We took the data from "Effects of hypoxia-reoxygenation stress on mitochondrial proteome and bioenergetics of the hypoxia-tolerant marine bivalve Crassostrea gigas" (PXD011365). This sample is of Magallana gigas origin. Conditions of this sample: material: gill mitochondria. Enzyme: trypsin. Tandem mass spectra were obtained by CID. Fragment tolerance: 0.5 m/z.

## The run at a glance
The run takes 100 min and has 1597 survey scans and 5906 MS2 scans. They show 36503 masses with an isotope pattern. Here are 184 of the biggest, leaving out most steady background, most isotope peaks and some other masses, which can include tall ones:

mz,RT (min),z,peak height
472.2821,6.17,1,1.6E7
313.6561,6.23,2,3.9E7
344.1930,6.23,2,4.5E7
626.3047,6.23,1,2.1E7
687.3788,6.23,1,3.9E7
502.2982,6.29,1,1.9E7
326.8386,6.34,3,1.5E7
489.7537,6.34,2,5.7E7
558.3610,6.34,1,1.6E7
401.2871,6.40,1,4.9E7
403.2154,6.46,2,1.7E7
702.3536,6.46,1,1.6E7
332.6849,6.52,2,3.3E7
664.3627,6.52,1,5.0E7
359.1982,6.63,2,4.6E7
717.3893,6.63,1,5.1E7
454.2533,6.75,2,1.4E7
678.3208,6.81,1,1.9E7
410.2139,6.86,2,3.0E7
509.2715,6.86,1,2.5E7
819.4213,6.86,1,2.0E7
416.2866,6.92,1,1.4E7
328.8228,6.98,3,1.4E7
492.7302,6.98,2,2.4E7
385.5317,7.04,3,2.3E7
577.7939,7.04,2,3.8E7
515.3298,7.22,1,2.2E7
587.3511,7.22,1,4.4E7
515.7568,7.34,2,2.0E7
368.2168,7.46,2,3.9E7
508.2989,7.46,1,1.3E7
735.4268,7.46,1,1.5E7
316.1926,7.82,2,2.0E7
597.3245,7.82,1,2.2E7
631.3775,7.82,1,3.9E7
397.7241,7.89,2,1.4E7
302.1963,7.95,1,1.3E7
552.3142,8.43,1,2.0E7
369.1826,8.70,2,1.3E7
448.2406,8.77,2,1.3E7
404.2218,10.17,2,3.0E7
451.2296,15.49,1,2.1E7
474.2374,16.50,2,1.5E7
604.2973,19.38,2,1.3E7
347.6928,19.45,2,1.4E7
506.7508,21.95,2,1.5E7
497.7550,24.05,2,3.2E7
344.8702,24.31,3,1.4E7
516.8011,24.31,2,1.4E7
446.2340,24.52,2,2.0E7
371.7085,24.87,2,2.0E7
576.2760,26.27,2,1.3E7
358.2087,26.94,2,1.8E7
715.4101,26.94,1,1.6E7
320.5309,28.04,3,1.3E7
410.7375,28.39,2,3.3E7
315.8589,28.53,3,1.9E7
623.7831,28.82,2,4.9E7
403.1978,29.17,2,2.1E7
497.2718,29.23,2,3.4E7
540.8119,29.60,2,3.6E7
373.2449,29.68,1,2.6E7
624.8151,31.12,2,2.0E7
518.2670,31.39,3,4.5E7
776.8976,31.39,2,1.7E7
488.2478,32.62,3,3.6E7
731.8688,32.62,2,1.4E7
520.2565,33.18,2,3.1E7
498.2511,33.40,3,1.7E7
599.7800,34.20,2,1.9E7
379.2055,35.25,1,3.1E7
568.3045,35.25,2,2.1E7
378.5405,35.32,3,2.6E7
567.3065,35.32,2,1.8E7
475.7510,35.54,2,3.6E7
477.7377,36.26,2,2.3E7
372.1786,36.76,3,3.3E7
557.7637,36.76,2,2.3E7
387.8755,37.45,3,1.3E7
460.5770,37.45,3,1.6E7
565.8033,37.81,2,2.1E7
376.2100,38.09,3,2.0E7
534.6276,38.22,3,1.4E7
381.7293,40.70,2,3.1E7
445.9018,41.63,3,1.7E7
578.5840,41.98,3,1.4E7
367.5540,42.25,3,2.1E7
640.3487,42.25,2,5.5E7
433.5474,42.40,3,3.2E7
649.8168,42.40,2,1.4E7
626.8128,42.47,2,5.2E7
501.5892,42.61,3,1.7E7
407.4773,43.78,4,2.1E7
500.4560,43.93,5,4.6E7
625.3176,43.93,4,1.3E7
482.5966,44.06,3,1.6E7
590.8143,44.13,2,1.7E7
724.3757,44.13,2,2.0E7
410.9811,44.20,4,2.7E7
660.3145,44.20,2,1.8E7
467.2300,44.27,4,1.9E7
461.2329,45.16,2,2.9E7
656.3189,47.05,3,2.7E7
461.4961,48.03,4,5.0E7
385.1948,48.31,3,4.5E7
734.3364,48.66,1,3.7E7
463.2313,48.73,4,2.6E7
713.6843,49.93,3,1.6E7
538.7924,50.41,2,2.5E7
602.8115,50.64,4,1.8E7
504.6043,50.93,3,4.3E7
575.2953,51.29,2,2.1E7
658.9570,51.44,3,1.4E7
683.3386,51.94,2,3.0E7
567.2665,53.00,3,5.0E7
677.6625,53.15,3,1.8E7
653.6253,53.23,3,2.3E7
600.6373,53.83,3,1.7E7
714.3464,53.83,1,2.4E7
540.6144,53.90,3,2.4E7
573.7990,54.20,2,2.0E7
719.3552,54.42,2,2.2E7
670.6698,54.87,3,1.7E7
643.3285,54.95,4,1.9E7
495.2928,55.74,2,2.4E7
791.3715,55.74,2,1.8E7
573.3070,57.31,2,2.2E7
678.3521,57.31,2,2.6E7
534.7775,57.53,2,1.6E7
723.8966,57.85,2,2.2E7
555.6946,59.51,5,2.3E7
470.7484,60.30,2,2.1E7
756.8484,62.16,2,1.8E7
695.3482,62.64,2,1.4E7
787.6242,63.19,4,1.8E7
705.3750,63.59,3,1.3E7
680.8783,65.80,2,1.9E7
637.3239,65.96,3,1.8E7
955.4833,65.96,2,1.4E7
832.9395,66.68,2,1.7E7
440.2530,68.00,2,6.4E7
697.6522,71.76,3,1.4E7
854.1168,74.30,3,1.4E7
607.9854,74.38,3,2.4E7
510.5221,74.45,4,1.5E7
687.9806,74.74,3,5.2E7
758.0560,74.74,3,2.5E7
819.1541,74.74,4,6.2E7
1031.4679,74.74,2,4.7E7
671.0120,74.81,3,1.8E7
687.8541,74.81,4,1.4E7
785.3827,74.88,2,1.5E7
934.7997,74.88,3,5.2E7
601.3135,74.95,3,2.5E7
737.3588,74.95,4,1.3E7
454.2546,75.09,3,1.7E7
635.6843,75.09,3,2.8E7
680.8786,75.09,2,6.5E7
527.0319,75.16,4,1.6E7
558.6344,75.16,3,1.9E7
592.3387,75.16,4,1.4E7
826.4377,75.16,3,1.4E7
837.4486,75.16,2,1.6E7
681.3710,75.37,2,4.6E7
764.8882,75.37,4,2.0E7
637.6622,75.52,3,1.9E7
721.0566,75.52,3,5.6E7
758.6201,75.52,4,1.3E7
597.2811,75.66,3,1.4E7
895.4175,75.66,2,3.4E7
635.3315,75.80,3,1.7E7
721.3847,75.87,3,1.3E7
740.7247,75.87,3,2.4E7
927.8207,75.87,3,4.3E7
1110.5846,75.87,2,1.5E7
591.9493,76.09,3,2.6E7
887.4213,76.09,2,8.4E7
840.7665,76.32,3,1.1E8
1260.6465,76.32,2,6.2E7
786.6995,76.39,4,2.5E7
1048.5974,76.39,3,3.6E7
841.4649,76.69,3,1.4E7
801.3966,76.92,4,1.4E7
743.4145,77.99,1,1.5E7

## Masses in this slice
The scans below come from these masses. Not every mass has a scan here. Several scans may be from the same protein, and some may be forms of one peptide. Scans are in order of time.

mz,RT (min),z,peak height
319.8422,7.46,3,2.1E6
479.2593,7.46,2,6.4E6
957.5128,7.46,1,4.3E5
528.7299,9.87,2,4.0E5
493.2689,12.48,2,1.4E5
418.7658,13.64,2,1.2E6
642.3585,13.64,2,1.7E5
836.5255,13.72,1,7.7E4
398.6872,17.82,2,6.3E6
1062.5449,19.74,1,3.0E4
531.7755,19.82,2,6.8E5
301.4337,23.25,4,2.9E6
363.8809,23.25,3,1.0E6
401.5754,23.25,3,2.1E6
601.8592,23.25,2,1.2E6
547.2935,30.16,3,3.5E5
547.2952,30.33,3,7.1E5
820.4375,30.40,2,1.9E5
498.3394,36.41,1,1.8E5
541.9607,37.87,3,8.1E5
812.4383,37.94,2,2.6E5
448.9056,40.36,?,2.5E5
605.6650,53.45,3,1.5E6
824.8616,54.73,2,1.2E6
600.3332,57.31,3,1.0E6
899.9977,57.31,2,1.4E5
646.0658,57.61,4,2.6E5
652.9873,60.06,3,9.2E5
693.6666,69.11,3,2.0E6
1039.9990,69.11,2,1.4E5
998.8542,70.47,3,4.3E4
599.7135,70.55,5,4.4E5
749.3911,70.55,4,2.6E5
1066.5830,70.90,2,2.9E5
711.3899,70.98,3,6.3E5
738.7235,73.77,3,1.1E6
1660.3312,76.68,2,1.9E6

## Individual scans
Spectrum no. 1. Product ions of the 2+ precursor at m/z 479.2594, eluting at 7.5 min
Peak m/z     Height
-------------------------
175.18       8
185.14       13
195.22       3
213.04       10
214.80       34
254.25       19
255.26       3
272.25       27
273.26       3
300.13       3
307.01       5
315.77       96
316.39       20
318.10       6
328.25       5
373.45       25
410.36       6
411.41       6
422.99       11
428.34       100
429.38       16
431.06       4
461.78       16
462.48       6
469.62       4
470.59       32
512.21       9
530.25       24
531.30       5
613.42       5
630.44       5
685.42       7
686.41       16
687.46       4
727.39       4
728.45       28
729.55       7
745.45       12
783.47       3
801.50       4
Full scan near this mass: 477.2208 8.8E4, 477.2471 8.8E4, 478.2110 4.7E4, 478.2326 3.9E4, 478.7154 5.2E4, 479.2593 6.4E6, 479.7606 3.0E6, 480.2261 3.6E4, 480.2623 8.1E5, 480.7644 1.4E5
Peaks accounted for: 175.18 (y1 +R); 272.25 (y2 +P); 428.34 (y3 +R); 630.44 (y5 +SD); 315.77 (y5^2+); 745.45 (y6 +D); 373.45 (y6^2+); 422.99 (y7^2+ +V); 328.25 (b3 +LVD); 530.25 (b5 +SD); 686.41 (b6 +R); 783.47 (b7 +P); 254.25 (y2-H2O); 410.36 (y3-H2O); 613.42 (y5-NH3); 727.39 (y6-H2O); 728.45 (y6-NH3); 195.22 (b2-H2O); 512.21 (b5-H2O); 185.14 (a2); 470.59 (p-H2O^2+); 429.38 (y3 isotope); 531.30 (b5 isotope); 687.46 (b6 isotope); 729.55 (y6-NH3 isotope)
First choice: LVDSDRPR (confidence 99%)

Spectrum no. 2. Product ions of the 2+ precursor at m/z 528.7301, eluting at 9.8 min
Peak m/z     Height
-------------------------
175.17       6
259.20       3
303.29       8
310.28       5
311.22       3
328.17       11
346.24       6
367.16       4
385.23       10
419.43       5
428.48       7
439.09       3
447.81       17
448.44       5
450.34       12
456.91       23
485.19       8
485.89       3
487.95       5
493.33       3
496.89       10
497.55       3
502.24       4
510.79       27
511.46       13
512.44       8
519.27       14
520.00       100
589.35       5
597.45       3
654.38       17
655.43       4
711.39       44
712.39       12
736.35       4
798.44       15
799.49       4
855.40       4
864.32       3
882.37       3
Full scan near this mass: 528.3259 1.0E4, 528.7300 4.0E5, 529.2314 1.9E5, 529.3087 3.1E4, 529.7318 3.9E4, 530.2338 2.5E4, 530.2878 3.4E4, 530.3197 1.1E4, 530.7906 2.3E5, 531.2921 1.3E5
Peaks accounted for: 175.17 (y1 +R); 303.29 (y3 +GA); 450.34 (y4 +F); 597.45 (y5 +M(+15.99)); 654.38 (y6 +G); 711.39 (y7 +G); 798.44 (y8 +S); 855.40 (y9 +G); 428.48 (y9^2+); 456.91 (y10^2+ +G); 485.19 (y11^2+ +G); 259.20 (b4); 346.24 (b5 +S); 882.37 (b11); 447.81 (y10-H2O^2+); 328.17 (b5-H2O); 385.23 (b6-H2O); 589.35 (b8-H2O); 736.35 (b9-H2O); 864.32 (b11-H2O); 520.00 (p-H2O^2+); 655.43 (y6 isotope); 712.39 (y7 isotope); 799.49 (y8 isotope)
First choice: SGGGSGGM(+15.99)FGAR (confidence 99%)

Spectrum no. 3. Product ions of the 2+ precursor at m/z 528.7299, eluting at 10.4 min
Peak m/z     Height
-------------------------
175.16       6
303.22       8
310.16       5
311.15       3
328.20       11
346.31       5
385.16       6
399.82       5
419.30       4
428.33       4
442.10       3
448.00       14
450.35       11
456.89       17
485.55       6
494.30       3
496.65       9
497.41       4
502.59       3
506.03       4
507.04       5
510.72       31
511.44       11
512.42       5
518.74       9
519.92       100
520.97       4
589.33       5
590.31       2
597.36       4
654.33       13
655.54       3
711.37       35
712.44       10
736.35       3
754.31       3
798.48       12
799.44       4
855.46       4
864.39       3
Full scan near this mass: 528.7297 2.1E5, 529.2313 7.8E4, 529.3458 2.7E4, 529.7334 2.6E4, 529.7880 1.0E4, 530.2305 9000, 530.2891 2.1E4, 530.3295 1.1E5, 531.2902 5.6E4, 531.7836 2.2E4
The same precursor as scan 2. The peaks in common include scan 2's y4, y5, y6, y7, y8, y9, y9^2+ and y10^2+.
Peaks accounted for: 175.16 (y1 +R); 303.22 (y3 +GA); 450.35 (y4 +F); 597.36 (y5 +M(+15.99)); 654.33 (y6 +G); 711.37 (y7 +G); 798.48 (y8 +S); 399.82 (y8^2+); 855.46 (y9 +G); 428.33 (y9^2+); 456.89 (y10^2+ +G); 346.31 (b5); 754.31 (b9); 448.00 (y10-H2O^2+); 328.20 (b5-H2O); 385.16 (b6-H2O); 589.33 (b8-H2O); 736.35 (b9-H2O); 864.39 (b11-H2O); 519.92 (p-H2O^2+); 712.44 (y7 isotope); 799.44 (y8 isotope)
First choice: SGGGSGGM(+15.99)FGAR (confidence 99%)

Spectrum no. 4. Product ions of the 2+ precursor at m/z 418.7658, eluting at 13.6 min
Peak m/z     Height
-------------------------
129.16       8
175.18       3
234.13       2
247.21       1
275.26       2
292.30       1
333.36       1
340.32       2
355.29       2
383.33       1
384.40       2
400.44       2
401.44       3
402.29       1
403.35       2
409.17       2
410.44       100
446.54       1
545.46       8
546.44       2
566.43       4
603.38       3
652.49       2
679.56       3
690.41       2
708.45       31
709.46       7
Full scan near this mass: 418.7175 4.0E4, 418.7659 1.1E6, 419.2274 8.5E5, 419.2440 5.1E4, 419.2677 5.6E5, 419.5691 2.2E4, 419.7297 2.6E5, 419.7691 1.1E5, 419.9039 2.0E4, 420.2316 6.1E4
Peaks accounted for: 234.13 (y2 +SK); 545.46 (y5 +VIV); 708.45 (y6 +Y); 603.38 (b5); 129.16 (y1-H2O); 546.44 (y5 isotope); 709.46 (y6 isotope)
First choice: KYVIVSK (confidence 99%)

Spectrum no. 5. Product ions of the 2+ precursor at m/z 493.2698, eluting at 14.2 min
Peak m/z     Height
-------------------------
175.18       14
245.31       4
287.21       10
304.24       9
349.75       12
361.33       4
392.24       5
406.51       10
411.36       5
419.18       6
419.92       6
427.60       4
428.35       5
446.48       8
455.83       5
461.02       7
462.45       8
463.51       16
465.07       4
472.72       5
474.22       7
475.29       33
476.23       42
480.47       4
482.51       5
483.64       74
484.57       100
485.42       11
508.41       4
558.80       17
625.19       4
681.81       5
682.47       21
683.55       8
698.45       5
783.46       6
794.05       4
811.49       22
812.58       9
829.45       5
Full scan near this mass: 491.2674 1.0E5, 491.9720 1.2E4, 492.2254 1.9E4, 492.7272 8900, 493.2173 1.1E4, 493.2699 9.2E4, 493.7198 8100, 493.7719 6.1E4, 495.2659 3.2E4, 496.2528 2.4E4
Peaks accounted for: 175.18 (y1 +R); 682.47 (y6); 419.92 (y7^2+ +R); 304.24 (b2 +FR); 361.33 (b3 +G); 698.45 (b6 +EHA); 349.75 (b6^2+); 811.49 (b7 +L); 406.51 (b7^2+); 287.21 (b2-NH3); 783.46 (a7); 484.57 (p-H2O^2+); 683.55 (y6 isotope); 812.58 (b7 isotope)
First choice: FRGEHALR (confidence 80%)

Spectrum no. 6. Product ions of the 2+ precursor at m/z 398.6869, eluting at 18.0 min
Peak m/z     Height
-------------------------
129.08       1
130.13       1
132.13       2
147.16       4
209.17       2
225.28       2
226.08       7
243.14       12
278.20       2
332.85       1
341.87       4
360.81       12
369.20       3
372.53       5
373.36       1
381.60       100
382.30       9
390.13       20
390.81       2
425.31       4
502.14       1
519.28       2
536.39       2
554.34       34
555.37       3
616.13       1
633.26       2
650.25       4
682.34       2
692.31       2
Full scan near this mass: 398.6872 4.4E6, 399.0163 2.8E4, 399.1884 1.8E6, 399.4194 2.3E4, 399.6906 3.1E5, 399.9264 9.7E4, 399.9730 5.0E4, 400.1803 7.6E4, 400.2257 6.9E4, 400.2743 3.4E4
Peaks accounted for: none made
First choice: none found

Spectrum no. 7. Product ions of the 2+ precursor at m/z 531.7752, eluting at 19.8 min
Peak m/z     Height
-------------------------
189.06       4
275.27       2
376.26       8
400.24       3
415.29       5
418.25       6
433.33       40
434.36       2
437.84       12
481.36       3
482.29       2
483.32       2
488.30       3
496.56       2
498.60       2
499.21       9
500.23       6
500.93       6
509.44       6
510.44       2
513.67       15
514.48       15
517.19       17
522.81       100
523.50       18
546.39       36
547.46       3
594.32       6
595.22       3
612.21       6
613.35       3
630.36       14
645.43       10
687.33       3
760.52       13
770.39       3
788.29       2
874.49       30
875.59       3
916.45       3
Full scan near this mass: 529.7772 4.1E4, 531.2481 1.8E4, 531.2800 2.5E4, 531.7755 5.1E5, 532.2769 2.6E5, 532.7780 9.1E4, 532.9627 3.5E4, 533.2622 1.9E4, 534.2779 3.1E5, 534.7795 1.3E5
Peaks accounted for: 376.26 (y3 +TQK); 433.33 (y4 +G); 546.39 (y5 +L); 645.43 (y6 +V); 760.52 (y7 +D); 874.49 (y8 +N); 437.84 (y8^2+); 488.30 (y9^2+ +T); 189.06 (b2 +ST); 418.25 (b4 +ND); 517.19 (b5 +V); 630.36 (b6 +L); 687.33 (b7 +G); 788.29 (b8 +T); 916.45 (b9 +Q); 415.29 (y4-H2O); 400.24 (b4-H2O); 499.21 (b5-H2O); 770.39 (b8-H2O); 522.81 (p-H2O^2+); 434.36 (y4 isotope); 547.46 (y5 isotope); 875.59 (y8 isotope)
First choice: STNDVLGTQK (confidence 99%)

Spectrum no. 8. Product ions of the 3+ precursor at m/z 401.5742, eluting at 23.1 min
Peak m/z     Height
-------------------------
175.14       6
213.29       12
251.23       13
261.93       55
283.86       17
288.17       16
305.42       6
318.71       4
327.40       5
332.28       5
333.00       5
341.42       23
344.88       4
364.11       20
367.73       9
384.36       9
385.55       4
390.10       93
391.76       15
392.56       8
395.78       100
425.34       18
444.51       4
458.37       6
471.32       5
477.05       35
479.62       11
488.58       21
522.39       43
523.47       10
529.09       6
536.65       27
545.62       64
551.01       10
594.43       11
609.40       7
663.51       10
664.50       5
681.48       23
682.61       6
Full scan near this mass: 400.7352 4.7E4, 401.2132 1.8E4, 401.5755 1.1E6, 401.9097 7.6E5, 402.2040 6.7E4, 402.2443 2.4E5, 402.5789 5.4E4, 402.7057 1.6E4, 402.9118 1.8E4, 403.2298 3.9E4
Peaks accounted for: 175.14 (y1 +R); 288.17 (y2 +L); 425.34 (y3 +H); 213.29 (y3^2+); 522.39 (y4 +P); 261.93 (y4^2+); 609.40 (y5 +S); 305.42 (y5^2+); 488.58 (y8^2+ +RPL); 545.62 (y9^2+ +N); 364.11 (y9^3+); 384.36 (b3 +LNR); 594.43 (b5 +PL); 681.48 (b6 +S); 341.42 (b6^2+); 390.10 (b7^2+ +P); 458.37 (b8^2+ +H); 332.28 (b6-H2O^2+); 395.78 (p-H2O^3+); 523.47 (y4 isotope); 682.61 (b6 isotope)
First choice: LNRPLSPHLR (confidence 99%)

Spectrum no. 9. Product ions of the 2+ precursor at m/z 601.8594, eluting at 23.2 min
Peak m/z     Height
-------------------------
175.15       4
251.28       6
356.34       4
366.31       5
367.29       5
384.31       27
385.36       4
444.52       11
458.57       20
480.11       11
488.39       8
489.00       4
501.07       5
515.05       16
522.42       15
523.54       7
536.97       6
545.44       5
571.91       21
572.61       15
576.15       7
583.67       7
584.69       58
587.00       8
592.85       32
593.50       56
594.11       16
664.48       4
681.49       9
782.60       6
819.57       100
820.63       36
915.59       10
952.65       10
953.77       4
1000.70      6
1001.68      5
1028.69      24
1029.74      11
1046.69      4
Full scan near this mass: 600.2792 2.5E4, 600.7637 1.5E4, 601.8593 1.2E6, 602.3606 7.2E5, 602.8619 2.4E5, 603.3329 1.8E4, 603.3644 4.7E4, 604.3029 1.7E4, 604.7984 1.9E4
The same neutral mass as scan 8, in a different charge state and at about the same time. Shared peaks include that scan's b3, b6, b8^2+, y1, y4, y8^2+ and y9^2+.
Peaks accounted for: 175.15 (y1 +R); 522.42 (y4 +PHL); 819.57 (y7 +PLS); 488.39 (y8^2+ +R); 545.44 (y9^2+ +N); 384.31 (b3 +LNR); 681.49 (b6 +PLS); 915.59 (b8 +PH); 458.57 (b8^2+); 1028.69 (b9 +L); 515.05 (b9^2+); 366.31 (b3-H2O); 664.48 (b6-NH3); 356.34 (a3); 1000.70 (a9); 592.85 (p-H2O^2+); 385.36 (b3 isotope); 523.54 (y4 isotope); 820.63 (y7 isotope); 1029.74 (b9 isotope)
First choice: LNRPLSPHLR (confidence 99%)

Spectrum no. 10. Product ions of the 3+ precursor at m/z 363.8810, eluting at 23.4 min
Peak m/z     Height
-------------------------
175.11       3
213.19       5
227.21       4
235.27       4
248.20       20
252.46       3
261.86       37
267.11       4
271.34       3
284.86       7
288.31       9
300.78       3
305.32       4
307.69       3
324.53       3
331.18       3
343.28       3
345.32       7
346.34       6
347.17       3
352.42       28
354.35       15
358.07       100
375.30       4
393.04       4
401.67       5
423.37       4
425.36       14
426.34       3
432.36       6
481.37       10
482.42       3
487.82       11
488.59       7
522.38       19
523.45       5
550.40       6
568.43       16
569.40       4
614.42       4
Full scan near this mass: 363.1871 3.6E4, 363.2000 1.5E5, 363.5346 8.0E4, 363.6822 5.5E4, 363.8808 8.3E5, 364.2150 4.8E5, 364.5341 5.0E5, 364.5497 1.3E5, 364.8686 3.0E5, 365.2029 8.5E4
Relative to scan 8, the neutral mass is about 113.08 Da lighter. The two peak together, so the shorter may have broken off the longer in the ion source. The peaks in common include that scan's y2, y3, y4, y4^2+ and y5^2+. Shifted by that mass, divided by the ion's charge: that scan's b5 to 481.37 (b4 here), b6 to 568.43 (b5 here), b6^2+ to 284.86 (b5^2+ here).
Peaks accounted for: 288.31 (y2 +LR); 425.36 (y3 +H); 522.38 (y4 +P); 261.86 (y4^2+); 305.32 (y5^2+ +S); 481.37 (b4); 568.43 (b5 +S); 284.86 (b5^2+); 550.40 (b5-H2O); 358.07 (p-H2O^3+); 426.34 (y3 isotope); 482.42 (b4 isotope); 523.45 (y4 isotope); 569.40 (b5 isotope)
First choice: NRPLSPHLR (confidence 99%)

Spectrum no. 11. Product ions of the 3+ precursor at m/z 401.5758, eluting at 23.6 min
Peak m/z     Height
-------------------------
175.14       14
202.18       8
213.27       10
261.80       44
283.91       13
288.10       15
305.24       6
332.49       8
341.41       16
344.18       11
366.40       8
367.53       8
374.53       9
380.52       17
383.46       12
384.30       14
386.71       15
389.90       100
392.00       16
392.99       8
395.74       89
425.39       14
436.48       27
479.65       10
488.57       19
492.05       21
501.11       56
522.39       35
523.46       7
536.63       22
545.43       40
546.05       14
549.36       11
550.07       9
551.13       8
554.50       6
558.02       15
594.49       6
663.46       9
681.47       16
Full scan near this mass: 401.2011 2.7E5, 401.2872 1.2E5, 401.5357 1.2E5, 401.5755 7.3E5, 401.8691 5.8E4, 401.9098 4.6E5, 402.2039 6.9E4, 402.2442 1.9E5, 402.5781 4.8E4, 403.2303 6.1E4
The same neutral mass as scan 9, at another charge and at about the same time. Recurring here: scan 9's b3, b6, y1, y4, y8^2+ and y9^2+.
Peaks accounted for: 175.14 (y1 +R); 425.39 (y3 +HL); 213.27 (y3^2+); 522.39 (y4 +P); 261.80 (y4^2+); 305.24 (y5^2+ +S); 488.57 (y8^2+ +RPL); 545.43 (y9^2+ +N); 384.30 (b3 +LNR); 594.49 (b5 +PL); 681.47 (b6 +S); 341.41 (b6^2+); 389.90 (b7^2+ +P); 663.46 (b6-H2O); 332.49 (b6-H2O^2+); 395.74 (p-H2O^3+); 523.46 (y4 isotope)
First choice: LNRPLSPHLR (confidence 99%)

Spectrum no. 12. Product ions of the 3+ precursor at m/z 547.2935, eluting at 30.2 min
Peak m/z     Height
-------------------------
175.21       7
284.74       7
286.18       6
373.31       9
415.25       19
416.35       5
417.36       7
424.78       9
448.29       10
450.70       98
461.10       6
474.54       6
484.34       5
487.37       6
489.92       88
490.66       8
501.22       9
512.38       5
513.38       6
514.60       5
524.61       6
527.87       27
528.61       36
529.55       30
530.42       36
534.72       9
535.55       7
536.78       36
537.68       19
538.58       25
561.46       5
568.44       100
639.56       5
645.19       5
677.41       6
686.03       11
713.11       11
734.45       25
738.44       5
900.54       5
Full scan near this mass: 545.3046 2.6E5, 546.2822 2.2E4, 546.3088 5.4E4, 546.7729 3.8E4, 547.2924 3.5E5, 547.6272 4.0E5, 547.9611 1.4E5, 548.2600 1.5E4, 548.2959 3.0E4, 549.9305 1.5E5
Peaks accounted for: 175.21 (y1 +R); 568.44 (y5); 284.74 (y5^2+); 738.44 (y7 +VA); 686.03 (y13^2+); 734.45 (y14^2+ +P); 561.46 (b6); 501.22 (b10^2+); 536.78 (b11^2+ +A); 527.87 (b11-H2O^2+)
First choice: TAPPPPPPM(+15.99)VAPAQPR (confidence 90%)

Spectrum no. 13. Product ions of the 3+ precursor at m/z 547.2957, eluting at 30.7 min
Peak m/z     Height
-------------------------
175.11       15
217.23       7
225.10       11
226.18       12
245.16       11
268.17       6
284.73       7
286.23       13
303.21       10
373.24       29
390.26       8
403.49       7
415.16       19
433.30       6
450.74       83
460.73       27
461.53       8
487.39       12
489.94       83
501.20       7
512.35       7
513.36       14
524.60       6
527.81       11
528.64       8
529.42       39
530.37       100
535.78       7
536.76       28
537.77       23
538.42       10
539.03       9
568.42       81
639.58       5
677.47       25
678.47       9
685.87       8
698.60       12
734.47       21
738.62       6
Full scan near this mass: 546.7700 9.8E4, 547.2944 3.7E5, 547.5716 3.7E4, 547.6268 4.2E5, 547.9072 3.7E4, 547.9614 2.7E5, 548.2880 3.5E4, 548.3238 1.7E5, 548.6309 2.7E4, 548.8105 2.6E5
Same precursor as scan 12 and at about the same time. The peaks in common include that scan's b10^2+, b11^2+, y1, y5, y5^2+, y7, y13^2+ and y14^2+.
Peaks accounted for: 175.11 (y1 +R); 568.42 (y5); 284.73 (y5^2+); 738.62 (y7 +VA); 685.87 (y13^2+); 734.47 (y14^2+ +P); 501.20 (b10^2+); 536.76 (b11^2+ +A); 527.81 (b11-H2O^2+)
First choice: TAPPPPPPM(+15.99)VAPAQPR (confidence 90%)

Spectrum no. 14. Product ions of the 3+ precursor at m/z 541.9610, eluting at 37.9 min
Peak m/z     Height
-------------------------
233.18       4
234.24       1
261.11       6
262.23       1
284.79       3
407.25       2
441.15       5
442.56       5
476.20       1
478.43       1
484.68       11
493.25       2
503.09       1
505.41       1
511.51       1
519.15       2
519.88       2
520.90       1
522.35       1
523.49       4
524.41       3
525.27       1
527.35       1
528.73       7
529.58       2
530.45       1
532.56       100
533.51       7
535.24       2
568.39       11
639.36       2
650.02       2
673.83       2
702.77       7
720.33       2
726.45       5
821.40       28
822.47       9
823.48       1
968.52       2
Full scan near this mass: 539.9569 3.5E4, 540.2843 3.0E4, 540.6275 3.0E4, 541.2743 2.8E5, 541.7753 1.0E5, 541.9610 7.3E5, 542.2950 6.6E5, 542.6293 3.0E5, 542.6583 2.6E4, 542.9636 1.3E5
Relative to scan 12, the neutral mass is about 16.00 Da lighter. The peaks in common include scan 12's y5 and y5^2+. Moved by the same mass, divided by the ion's charge: scan 12's b10^2+ to 493.25, b11^2+ to 528.73, y14^2+ to 726.45.
Peaks accounted for: 568.39 (y5); 284.79 (y5^2+); 639.36 (y6 +A); 532.56 (y10^2+); 726.45 (y14^2+); 493.25 (b10^2+); 528.73 (b11^2+ +A); 720.33 (y7-H2O); 519.88 (b11-H2O^2+); 484.68 (b10-H2O^2+ or b10-NH3^2+)
First choice: TAPPPPPPMVAPAQPR (confidence 90%)

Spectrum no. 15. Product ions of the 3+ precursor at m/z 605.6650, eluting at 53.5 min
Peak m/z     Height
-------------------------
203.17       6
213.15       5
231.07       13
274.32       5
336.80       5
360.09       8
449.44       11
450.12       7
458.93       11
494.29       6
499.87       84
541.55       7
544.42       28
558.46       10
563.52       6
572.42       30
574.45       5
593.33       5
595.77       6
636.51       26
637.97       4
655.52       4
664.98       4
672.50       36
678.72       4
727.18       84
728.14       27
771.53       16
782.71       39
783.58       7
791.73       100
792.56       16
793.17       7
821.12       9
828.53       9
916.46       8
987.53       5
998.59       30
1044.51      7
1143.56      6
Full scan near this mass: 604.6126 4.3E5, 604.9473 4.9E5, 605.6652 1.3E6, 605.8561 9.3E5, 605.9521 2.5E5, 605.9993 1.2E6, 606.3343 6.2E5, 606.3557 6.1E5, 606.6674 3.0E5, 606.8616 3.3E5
Peaks accounted for: 274.32 (y2 +VR); 544.42 (y5 +GNV); 672.50 (y6 +Q); 336.80 (y6^2+); 771.53 (y7 +V); 828.53 (y8 +G); 637.97 (y12^2+); 541.55 (b5); 916.46 (b8 +LM(+15.99)D); 458.93 (b8^2+); 987.53 (b9 +A); 494.29 (b9^2+); 1044.51 (b10 +G); 572.42 (b11^2+ +V); 664.98 (b13^2+ +QG); 821.12 (b16^2+ +NVV); 655.52 (y6-NH3); 563.52 (b11-H2O^2+); 636.51 (b6-H2O or b12^2+)
First choice: KLDAILM(+15.99)DAGVQGNVVR (confidence 99%)

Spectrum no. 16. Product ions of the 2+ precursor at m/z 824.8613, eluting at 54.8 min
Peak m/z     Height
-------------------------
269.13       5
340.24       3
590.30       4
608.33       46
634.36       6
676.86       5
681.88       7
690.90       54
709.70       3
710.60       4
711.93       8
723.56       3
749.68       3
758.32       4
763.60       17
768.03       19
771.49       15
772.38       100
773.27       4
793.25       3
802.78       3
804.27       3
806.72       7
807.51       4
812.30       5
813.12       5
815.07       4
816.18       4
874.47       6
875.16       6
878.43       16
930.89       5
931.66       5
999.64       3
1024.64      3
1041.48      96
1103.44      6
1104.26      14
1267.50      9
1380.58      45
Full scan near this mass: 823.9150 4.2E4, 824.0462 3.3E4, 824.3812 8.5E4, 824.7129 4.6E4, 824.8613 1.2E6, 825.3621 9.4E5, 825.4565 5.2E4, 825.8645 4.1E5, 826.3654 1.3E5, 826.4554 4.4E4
Peaks accounted for: 269.13 (y2 +YS); 608.33 (y5 +PEI); 771.49 (y6 +Y); 878.43 (b7); 1041.48 (b8 +Y); 1267.50 (b10 +PE); 634.36 (b10^2+); 1380.58 (b11 +I); 690.90 (b11^2+); 772.38 (b12^2+ +Y); 590.30 (y5-H2O); 763.60 (b12-H2O^2+)
First choice: DSNFREEYPEIYS (confidence 99%)

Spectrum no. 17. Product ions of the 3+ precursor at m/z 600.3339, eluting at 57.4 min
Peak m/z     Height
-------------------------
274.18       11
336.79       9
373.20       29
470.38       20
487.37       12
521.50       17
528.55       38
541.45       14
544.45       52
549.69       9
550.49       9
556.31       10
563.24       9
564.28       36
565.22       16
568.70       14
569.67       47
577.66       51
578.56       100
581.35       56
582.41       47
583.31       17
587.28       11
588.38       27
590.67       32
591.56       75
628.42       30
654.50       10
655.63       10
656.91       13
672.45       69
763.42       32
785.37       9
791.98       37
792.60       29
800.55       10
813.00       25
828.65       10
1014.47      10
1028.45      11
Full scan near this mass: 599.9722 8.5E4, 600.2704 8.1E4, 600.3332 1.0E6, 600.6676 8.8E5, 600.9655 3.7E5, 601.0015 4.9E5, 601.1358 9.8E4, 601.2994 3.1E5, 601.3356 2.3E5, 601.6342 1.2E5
Against scan 15, the neutral mass is about 15.99 Da lighter. Recurring here: that scan's b5, y2, y5, y6, y6^2+ and y8. Moved by the same mass, divided by the ion's charge: scan 15's b10 to 1028.45, b11^2+ to 564.28, b13^2+ to 656.91, b16^2+ to 813.00.
Peaks accounted for: 274.18 (y2 +VR); 373.20 (y3 +V); 487.37 (y4 +N); 544.45 (y5 +G); 672.45 (y6 +Q); 336.79 (y6^2+); 828.65 (y8 +GV); 1014.47 (y10 +DA); 541.45 (b5); 654.50 (b6 +L); 785.37 (b7 +M); 1028.45 (b10 +DAG); 564.28 (b11^2+ +V); 628.42 (b12^2+ +Q); 656.91 (b13^2+ +G); 763.42 (b15^2+ +NV); 813.00 (b16^2+ +V); 470.38 (y4-NH3)
First choice: KLDAILMDAGVQGNVVR (confidence 99%)

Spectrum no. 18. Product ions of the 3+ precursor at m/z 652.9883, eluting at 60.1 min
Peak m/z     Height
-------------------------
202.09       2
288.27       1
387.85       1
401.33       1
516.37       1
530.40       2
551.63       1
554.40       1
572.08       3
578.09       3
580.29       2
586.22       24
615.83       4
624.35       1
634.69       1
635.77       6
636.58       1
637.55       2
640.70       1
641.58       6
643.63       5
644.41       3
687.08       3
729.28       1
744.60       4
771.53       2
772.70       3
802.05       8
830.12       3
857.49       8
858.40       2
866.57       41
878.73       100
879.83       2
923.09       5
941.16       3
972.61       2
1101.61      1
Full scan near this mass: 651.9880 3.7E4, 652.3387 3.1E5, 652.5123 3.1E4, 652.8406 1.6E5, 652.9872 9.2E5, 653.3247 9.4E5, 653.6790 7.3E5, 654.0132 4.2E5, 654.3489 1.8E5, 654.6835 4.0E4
Peaks accounted for: none made
First choice: not identified

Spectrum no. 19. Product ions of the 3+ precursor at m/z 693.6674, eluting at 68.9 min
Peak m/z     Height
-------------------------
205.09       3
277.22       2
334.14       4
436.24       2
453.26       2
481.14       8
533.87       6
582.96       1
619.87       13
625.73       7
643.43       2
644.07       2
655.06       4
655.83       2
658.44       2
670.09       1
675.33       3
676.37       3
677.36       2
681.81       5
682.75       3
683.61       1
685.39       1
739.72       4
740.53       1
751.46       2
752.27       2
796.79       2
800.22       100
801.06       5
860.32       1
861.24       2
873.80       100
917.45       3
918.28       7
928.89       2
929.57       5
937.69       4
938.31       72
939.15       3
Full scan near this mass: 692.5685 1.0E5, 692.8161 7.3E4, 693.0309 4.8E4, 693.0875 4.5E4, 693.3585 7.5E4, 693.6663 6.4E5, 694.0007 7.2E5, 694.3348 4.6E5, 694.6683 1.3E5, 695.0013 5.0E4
Peaks accounted for: 800.22 (y15^2+); 873.80 (y16^2+ +F); 205.09 (b2 +GF); 334.14 (b3 +E); 481.14 (b4 +F); 619.87 (y17-H2O^3+); 938.31 (b9 or y17^2+)
First choice: GFEFPSEGSSAALLSWHEK (confidence 90%)

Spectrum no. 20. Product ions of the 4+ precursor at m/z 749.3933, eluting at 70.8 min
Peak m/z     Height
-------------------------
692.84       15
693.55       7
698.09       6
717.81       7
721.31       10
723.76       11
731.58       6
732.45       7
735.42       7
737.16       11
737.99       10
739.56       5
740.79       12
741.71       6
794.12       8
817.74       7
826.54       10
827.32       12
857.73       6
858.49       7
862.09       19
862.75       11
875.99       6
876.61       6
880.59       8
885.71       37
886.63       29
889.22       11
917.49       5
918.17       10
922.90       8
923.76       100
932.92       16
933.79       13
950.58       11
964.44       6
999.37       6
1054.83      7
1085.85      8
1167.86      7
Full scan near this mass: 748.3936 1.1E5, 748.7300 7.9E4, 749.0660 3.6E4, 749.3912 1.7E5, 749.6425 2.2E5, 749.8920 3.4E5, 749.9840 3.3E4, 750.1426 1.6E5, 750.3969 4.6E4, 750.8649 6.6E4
Peaks accounted for: 826.54 (y13^2+); 875.99 (y14^2+ +V); 932.92 (y15^2+ +N); 862.09 (y21^3+); 885.71 (y22^3+ +A); 737.16 (b13^2+)
First choice: NLIAHLYSSMNVEQHQIEQEKELLK (confidence 99%)

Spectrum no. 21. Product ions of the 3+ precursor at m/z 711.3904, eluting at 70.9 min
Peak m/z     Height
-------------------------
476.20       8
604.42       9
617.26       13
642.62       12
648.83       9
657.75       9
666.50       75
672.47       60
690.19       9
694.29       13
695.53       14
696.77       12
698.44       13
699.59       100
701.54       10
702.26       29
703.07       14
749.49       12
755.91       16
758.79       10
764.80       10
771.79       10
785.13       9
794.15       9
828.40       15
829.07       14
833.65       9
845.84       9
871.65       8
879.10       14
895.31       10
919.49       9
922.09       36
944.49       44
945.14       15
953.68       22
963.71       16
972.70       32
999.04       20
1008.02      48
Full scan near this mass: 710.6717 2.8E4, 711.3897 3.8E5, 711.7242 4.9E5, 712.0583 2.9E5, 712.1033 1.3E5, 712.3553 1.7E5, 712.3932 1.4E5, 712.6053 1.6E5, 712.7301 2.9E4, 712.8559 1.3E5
Peaks accounted for: 476.20 (y5); 604.42 (y6 +K); 919.49 (y9 +TTI); 758.79 (y15^2+); 794.15 (y16^2+ +A); 953.68 (y19^2+ +MTS); 617.26 (b6); 657.75 (b13^2+); 922.09 (b18^2+); 972.70 (b19^2+ +T); 1008.02 (b20^2+ +A); 699.59 (b14-H2O^2+)
First choice: IIMTSAPDTGLLTTIKGETAV (confidence 99%)

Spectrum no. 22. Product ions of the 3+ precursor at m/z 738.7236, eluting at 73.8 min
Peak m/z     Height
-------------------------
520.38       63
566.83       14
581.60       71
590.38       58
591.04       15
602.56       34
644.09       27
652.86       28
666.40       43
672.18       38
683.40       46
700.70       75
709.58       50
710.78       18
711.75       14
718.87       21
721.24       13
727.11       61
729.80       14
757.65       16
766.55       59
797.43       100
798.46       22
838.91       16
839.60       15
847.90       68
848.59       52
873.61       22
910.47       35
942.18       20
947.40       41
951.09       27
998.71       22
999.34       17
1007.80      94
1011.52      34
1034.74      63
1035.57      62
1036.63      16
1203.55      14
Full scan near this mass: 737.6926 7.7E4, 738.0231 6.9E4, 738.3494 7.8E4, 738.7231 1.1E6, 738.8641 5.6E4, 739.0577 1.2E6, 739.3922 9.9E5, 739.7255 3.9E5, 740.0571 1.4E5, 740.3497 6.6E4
Peaks accounted for: 520.38 (y4); 683.40 (y5 +Y); 797.43 (y6 +N); 910.47 (y7 +I); 1011.52 (y8 +T); 590.38 (y10^2+ +PA); 718.87 (y12^2+ +KE); 951.09 (y16^2+); 1007.80 (y17^2+ +L); 672.18 (y17^3+); 566.83 (b10^2+); 1203.55 (b11 +A); 602.56 (b11^2+); 652.86 (b12^2+ +T); 709.58 (b13^2+ +I); 766.55 (b14^2+ +N); 847.90 (b15^2+ +Y); 1034.74 (b18^2+ +PFE); 942.18 (y16-H2O^2+); 998.71 (y17-H2O^2+); 644.09 (b12-H2O^2+); 757.65 (b14-H2O^2+); 838.91 (b15-H2O^2+); 798.46 (y6 isotope)
First choice: TVLGM(+15.99)LFKEPATINYPFEK (confidence 99%)

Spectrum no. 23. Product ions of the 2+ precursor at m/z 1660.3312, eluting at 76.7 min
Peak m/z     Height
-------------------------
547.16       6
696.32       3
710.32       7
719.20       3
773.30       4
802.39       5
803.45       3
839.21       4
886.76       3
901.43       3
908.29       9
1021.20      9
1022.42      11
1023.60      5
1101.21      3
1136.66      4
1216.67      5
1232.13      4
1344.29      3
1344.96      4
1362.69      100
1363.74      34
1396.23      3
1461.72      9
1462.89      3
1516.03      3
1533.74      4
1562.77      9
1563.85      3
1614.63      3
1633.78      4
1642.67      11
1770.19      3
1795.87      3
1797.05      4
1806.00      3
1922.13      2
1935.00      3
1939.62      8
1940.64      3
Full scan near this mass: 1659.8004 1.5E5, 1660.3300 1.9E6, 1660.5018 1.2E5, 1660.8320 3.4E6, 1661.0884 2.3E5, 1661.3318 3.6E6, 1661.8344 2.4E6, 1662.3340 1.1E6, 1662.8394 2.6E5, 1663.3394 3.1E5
Peaks accounted for: 773.30 (y6); 1362.69 (y11); 1461.72 (y12 +V); 1562.77 (y13 +T); 547.16 (b4); 710.32 (b5 +Y); 839.21 (b6 +E); 1232.13 (y21-H2O^2+); 908.29 (b7-H2O); 1021.20 (b8-H2O); 1022.42 (b8-NH3); 1939.62 (b16-H2O); 1363.74 (y11 isotope); 1462.89 (y12 isotope); 1563.85 (y13 isotope); 1940.64 (b16-H2O isotope)
First choice: (+42.01)-TQQFYESLPSYEELTVPELHLTWPELK (confidence 90%)

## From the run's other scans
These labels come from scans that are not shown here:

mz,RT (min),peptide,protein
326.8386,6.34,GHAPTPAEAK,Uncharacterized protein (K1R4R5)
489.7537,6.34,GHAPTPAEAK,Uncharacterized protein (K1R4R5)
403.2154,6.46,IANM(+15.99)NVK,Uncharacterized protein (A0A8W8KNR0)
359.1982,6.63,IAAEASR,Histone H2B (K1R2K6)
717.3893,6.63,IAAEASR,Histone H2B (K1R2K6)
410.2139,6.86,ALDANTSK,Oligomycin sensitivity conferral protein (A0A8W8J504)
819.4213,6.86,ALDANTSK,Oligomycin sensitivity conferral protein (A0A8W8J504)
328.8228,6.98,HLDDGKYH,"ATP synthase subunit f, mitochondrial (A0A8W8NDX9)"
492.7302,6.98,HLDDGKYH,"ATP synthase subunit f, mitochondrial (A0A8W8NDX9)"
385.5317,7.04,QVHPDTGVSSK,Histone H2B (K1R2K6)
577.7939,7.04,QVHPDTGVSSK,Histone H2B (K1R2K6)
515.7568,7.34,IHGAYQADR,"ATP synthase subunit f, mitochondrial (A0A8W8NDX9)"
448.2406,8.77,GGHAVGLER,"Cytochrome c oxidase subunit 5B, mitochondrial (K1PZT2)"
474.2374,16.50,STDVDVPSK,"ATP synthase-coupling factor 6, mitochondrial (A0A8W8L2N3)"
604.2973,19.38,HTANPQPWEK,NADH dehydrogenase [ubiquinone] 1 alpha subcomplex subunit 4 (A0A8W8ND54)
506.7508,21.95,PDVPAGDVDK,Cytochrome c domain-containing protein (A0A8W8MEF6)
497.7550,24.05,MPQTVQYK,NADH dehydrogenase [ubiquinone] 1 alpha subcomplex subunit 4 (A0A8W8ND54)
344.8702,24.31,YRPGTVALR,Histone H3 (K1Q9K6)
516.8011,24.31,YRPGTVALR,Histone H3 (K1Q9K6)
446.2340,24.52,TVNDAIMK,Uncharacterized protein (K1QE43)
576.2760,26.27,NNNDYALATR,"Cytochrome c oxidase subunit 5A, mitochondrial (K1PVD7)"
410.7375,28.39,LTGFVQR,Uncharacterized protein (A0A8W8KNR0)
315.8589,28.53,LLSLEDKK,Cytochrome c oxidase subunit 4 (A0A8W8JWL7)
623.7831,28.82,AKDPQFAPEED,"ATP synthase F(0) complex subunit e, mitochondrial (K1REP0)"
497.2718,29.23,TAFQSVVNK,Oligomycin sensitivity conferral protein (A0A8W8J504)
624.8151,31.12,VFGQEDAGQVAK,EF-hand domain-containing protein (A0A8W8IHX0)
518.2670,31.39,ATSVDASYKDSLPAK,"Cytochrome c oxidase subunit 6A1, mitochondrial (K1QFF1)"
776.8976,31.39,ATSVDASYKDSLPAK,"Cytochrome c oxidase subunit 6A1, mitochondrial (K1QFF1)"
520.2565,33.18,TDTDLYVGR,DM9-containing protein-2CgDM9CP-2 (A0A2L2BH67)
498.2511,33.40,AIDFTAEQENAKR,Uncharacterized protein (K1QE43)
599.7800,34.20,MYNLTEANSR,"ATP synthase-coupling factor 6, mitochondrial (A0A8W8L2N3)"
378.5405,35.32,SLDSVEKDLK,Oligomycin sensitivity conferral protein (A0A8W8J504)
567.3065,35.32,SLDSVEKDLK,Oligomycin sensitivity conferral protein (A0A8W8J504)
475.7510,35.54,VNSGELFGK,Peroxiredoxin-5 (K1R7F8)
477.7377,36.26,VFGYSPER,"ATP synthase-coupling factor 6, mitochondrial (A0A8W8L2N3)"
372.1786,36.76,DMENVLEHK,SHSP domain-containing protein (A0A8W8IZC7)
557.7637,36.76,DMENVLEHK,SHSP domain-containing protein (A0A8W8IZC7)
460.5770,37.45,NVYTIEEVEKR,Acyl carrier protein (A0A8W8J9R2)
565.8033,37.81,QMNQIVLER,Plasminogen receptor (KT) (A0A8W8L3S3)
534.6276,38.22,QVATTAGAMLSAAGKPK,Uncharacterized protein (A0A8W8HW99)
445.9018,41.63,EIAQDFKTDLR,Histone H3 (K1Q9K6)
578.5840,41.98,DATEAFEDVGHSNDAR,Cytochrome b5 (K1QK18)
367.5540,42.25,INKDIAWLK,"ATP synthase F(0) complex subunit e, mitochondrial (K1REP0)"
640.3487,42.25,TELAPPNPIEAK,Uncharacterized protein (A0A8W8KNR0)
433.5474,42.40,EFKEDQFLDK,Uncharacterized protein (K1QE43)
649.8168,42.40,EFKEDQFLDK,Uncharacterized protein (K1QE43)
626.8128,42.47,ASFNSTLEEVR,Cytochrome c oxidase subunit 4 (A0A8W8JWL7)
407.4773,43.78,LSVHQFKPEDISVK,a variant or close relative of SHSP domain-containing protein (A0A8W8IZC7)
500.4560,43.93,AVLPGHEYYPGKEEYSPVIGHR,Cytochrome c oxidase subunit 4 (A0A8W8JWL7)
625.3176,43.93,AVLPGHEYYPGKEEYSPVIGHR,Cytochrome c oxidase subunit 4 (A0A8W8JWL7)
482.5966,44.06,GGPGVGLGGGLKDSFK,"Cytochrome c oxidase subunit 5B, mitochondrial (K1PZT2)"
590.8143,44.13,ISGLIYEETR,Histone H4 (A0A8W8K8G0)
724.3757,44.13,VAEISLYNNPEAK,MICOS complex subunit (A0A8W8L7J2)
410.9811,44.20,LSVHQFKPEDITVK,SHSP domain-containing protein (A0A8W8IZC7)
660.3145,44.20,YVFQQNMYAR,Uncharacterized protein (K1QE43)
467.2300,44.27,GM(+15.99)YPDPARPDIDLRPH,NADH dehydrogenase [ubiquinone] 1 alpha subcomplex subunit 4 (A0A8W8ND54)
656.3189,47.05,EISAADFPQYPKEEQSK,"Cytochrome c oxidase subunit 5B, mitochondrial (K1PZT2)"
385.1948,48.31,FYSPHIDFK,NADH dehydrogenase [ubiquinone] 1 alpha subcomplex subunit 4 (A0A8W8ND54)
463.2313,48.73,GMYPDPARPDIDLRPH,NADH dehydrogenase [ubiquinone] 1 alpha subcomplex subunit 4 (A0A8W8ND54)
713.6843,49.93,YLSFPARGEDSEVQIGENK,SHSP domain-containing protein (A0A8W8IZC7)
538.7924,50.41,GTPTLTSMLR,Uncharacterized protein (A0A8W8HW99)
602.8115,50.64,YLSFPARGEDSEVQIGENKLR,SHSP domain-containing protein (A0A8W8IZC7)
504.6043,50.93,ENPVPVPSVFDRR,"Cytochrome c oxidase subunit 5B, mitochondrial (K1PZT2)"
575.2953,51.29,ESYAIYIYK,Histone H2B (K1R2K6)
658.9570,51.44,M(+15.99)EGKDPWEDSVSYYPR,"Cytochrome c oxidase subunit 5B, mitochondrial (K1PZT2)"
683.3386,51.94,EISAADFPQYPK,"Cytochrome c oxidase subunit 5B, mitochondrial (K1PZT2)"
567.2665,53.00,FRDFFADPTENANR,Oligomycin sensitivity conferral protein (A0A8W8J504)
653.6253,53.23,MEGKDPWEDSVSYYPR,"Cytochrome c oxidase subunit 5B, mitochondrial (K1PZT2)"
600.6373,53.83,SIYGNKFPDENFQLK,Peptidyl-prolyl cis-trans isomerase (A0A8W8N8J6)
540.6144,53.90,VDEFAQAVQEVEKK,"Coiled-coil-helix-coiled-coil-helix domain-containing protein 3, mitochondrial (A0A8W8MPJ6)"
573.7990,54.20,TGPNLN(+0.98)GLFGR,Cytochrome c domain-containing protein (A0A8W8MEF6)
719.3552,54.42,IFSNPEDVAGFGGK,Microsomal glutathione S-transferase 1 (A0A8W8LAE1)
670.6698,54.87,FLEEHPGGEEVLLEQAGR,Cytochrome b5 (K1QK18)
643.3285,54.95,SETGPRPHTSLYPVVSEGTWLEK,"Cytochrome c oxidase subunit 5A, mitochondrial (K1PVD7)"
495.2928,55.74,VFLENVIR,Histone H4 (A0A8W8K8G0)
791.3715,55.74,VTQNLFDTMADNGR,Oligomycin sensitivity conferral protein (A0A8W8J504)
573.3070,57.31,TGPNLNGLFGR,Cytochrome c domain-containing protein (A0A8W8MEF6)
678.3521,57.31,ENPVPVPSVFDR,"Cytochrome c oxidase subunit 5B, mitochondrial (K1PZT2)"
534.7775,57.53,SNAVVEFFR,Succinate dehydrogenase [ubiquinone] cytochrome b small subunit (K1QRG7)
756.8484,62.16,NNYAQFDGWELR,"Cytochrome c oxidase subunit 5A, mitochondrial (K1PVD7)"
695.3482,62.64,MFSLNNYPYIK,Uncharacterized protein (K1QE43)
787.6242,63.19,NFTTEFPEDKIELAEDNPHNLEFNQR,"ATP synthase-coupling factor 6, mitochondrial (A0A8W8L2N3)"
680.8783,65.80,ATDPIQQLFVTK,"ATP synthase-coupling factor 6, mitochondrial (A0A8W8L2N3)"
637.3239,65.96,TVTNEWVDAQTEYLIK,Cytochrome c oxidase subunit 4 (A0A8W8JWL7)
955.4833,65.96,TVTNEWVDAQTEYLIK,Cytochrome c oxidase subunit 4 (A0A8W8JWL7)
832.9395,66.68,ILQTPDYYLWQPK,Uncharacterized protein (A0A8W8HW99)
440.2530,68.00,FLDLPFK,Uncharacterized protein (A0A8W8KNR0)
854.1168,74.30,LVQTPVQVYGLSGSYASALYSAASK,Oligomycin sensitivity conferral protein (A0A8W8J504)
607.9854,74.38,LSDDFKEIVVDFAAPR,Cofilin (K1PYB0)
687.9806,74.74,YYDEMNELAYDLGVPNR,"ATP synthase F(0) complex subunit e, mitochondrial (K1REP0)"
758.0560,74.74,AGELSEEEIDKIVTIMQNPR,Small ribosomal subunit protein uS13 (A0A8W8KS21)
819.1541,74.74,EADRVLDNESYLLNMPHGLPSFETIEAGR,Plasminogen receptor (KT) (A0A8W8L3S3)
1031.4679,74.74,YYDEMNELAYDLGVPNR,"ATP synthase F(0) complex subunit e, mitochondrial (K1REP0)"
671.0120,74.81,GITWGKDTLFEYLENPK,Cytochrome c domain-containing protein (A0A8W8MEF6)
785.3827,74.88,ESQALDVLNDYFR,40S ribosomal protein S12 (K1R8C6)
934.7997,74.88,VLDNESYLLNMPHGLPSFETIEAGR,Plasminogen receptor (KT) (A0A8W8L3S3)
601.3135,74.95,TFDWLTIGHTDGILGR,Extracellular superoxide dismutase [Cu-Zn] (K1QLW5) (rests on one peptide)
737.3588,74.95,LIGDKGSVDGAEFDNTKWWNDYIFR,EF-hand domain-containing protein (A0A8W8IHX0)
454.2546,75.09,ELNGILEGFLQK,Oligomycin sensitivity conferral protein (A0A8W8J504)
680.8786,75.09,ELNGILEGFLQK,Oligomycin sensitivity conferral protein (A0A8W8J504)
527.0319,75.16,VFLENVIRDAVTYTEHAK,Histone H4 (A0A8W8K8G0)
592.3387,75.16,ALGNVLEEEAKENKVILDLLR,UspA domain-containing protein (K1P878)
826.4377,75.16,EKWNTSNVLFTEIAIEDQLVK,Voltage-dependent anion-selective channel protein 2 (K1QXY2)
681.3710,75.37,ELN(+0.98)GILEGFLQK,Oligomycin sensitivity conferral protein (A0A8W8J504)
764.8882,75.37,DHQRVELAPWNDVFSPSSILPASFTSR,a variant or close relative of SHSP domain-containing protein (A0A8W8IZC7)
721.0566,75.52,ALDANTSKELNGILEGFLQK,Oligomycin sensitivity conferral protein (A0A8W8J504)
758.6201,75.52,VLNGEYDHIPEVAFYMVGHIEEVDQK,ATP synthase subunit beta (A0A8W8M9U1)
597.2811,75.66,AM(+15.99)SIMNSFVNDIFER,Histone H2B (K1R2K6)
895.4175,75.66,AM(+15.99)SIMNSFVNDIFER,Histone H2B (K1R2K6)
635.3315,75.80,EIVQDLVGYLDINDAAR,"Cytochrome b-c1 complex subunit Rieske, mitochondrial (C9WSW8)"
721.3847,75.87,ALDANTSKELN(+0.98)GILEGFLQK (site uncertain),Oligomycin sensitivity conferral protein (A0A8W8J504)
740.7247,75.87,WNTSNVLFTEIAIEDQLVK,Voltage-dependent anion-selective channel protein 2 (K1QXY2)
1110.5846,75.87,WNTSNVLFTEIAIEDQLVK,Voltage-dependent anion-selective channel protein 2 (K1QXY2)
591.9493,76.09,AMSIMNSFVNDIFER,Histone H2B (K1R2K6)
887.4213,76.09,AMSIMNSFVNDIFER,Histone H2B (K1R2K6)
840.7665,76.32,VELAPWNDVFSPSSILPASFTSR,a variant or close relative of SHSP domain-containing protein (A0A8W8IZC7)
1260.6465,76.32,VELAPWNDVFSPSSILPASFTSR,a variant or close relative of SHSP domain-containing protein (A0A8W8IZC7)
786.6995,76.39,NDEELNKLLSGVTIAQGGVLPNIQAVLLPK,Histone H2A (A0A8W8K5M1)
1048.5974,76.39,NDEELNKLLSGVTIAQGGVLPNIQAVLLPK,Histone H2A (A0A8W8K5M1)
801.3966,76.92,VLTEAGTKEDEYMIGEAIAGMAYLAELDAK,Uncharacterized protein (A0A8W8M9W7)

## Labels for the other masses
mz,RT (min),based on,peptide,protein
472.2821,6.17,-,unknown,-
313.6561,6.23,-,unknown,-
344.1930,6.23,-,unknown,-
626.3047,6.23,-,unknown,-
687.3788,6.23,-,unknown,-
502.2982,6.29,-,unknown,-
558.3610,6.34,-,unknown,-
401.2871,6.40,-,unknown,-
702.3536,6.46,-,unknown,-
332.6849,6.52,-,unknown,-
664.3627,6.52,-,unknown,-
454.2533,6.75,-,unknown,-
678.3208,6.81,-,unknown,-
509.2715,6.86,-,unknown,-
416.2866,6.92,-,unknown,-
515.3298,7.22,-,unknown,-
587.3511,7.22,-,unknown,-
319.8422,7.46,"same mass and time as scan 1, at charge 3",LVDSDRPR,NADH dehydrogenase [ubiquinone] 1 alpha subcomplex subunit 8 (A0A8W8N8P8)
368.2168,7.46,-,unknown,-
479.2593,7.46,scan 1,LVDSDRPR,NADH dehydrogenase [ubiquinone] 1 alpha subcomplex subunit 8 (A0A8W8N8P8)
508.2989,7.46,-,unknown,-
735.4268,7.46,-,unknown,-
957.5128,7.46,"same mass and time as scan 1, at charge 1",LVDSDRPR,NADH dehydrogenase [ubiquinone] 1 alpha subcomplex subunit 8 (A0A8W8N8P8)
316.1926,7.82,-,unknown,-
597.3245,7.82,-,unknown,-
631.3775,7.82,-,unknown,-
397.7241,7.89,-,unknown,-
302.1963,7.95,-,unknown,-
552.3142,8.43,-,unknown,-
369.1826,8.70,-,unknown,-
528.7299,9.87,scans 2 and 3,SGGGSGGM(+15.99)FGAR,CHCH domain-containing protein (A0A8W8K2B3)
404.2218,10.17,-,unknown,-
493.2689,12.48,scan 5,FRGEHALR (uncertain),"4Fe-4S ferredoxin-type domain-containing protein (A0A8W8JZX7), if the peptide is right"
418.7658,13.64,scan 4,KYVIVSK,4Fe-4S ferredoxin-type domain-containing protein (A0A8W8JZX7)
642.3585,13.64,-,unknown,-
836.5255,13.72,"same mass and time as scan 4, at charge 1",KYVIVSK,4Fe-4S ferredoxin-type domain-containing protein (A0A8W8JZX7)
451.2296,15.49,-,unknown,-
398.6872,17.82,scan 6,unknown,-
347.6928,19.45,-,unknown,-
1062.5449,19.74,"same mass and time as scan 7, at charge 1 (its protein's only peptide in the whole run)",STNDVLGTQK,Lipocalin/cytosolic fatty-acid binding domain-containing protein (A0A8W8MMV2) (rests on one peptide)
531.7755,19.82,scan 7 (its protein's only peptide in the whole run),STNDVLGTQK,Lipocalin/cytosolic fatty-acid binding domain-containing protein (A0A8W8MMV2) (rests on one peptide)
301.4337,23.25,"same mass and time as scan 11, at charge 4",LNRPLSPHLR,"Succinate dehydrogenase cytochrome b560 subunit, mitochondrial (A0A8W8LDZ1)"
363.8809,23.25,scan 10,NRPLSPHLR,"Succinate dehydrogenase cytochrome b560 subunit, mitochondrial (A0A8W8LDZ1)"
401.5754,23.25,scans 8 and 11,LNRPLSPHLR,"Succinate dehydrogenase cytochrome b560 subunit, mitochondrial (A0A8W8LDZ1)"
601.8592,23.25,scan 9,LNRPLSPHLR,"Succinate dehydrogenase cytochrome b560 subunit, mitochondrial (A0A8W8LDZ1)"
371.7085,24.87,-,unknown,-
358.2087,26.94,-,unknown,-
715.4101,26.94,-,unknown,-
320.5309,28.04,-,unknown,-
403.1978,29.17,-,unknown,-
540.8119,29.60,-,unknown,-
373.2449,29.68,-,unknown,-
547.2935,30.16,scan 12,TAPPPPPPM(+15.99)VAPAQPR,CHCH domain-containing protein (A0A8W8K2B3)
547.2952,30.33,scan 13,TAPPPPPPM(+15.99)VAPAQPR,CHCH domain-containing protein (A0A8W8K2B3)
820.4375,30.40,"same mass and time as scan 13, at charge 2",TAPPPPPPM(+15.99)VAPAQPR,CHCH domain-containing protein (A0A8W8K2B3)
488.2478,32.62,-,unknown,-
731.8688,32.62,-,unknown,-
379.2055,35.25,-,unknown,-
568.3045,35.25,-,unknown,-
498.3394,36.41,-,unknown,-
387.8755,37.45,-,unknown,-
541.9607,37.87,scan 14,TAPPPPPPMVAPAQPR,CHCH domain-containing protein (A0A8W8K2B3)
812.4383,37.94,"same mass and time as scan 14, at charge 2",TAPPPPPPMVAPAQPR,CHCH domain-containing protein (A0A8W8K2B3)
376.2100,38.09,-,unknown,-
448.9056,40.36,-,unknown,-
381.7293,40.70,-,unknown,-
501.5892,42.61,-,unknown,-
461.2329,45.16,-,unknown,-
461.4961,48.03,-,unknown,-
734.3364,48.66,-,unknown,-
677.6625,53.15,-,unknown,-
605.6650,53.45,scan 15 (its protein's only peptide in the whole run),KLDAILM(+15.99)DAGVQGNVVR,UspA domain-containing protein (K1PG00) (rests on one peptide)
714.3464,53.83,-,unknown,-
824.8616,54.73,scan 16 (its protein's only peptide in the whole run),DSNFREEYPEIYS,Uncharacterized protein (A0A8W8N390) (rests on one peptide)
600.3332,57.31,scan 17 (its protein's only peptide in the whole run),KLDAILMDAGVQGNVVR,UspA domain-containing protein (K1PG00) (rests on one peptide)
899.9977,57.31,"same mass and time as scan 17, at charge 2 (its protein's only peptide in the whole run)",KLDAILMDAGVQGNVVR,UspA domain-containing protein (K1PG00) (rests on one peptide)
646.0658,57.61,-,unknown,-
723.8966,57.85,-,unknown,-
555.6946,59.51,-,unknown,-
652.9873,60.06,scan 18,unknown,-
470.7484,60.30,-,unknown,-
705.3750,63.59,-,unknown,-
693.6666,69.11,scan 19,GFEFPSEGSSAALLSWHEK,Actin-related protein 2/3 complex subunit 5 (K1P137)
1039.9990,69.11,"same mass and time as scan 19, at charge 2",GFEFPSEGSSAALLSWHEK,Actin-related protein 2/3 complex subunit 5 (K1P137)
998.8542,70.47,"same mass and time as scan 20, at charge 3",NLIAHLYSSMNVEQHQIEQEKELLK,Calcium uniporter protein (K1QGP7)
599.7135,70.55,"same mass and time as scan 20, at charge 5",NLIAHLYSSMNVEQHQIEQEKELLK,Calcium uniporter protein (K1QGP7)
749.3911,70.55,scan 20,NLIAHLYSSMNVEQHQIEQEKELLK,Calcium uniporter protein (K1QGP7)
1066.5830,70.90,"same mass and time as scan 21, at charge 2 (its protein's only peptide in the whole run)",IIMTSAPDTGLLTTIKGETAV,"Isochorismatase domain-containing protein 2, mitochondrial (K1PJT0) (rests on one peptide)"
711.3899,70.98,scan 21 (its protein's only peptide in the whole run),IIMTSAPDTGLLTTIKGETAV,"Isochorismatase domain-containing protein 2, mitochondrial (K1PJT0) (rests on one peptide)"
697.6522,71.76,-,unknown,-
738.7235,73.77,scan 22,TVLGM(+15.99)LFKEPATINYPFEK,4Fe-4S ferredoxin-type domain-containing protein (A0A8W8JZX7)
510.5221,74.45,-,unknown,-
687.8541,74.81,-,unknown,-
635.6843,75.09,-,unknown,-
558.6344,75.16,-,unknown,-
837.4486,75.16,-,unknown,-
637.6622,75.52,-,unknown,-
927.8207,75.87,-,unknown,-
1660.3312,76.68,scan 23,(+42.01)-TQQFYESLPSYEELTVPELHLTWPELK,NADH dehydrogenase [ubiquinone] 1 alpha subcomplex subunit 8 (A0A8W8N8P8)
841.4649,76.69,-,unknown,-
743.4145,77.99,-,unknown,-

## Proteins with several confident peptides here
- Scans 1 and 23: 2 peptides of NADH dehydrogenase [ubiquinone] 1 alpha subcomplex subunit 8 (A0A8W8N8P8, Magallana gigas). These scans cover residues 2-28 and 135-142 of its 188 residues.
- Scans 2, 3, 12, 13 and 14: 2 peptides of CHCH domain-containing protein (A0A8W8K2B3, Magallana gigas). These scans cover residues 12-23 and 30-45 of its 153 residues.
- Scans 4 and 22: 2 peptides of 4Fe-4S ferredoxin-type domain-containing protein (A0A8W8JZX7, Magallana gigas). These scans cover residues 34-40 and 69-87 of its 209 residues. Scan 5 may belong here too.
- Scans 8, 9, 10 and 11: 2 peptides of Succinate dehydrogenase cytochrome b560 subunit, mitochondrial (A0A8W8LDZ1, Magallana gigas). These scans cover residues 61-70 of its 183 residues.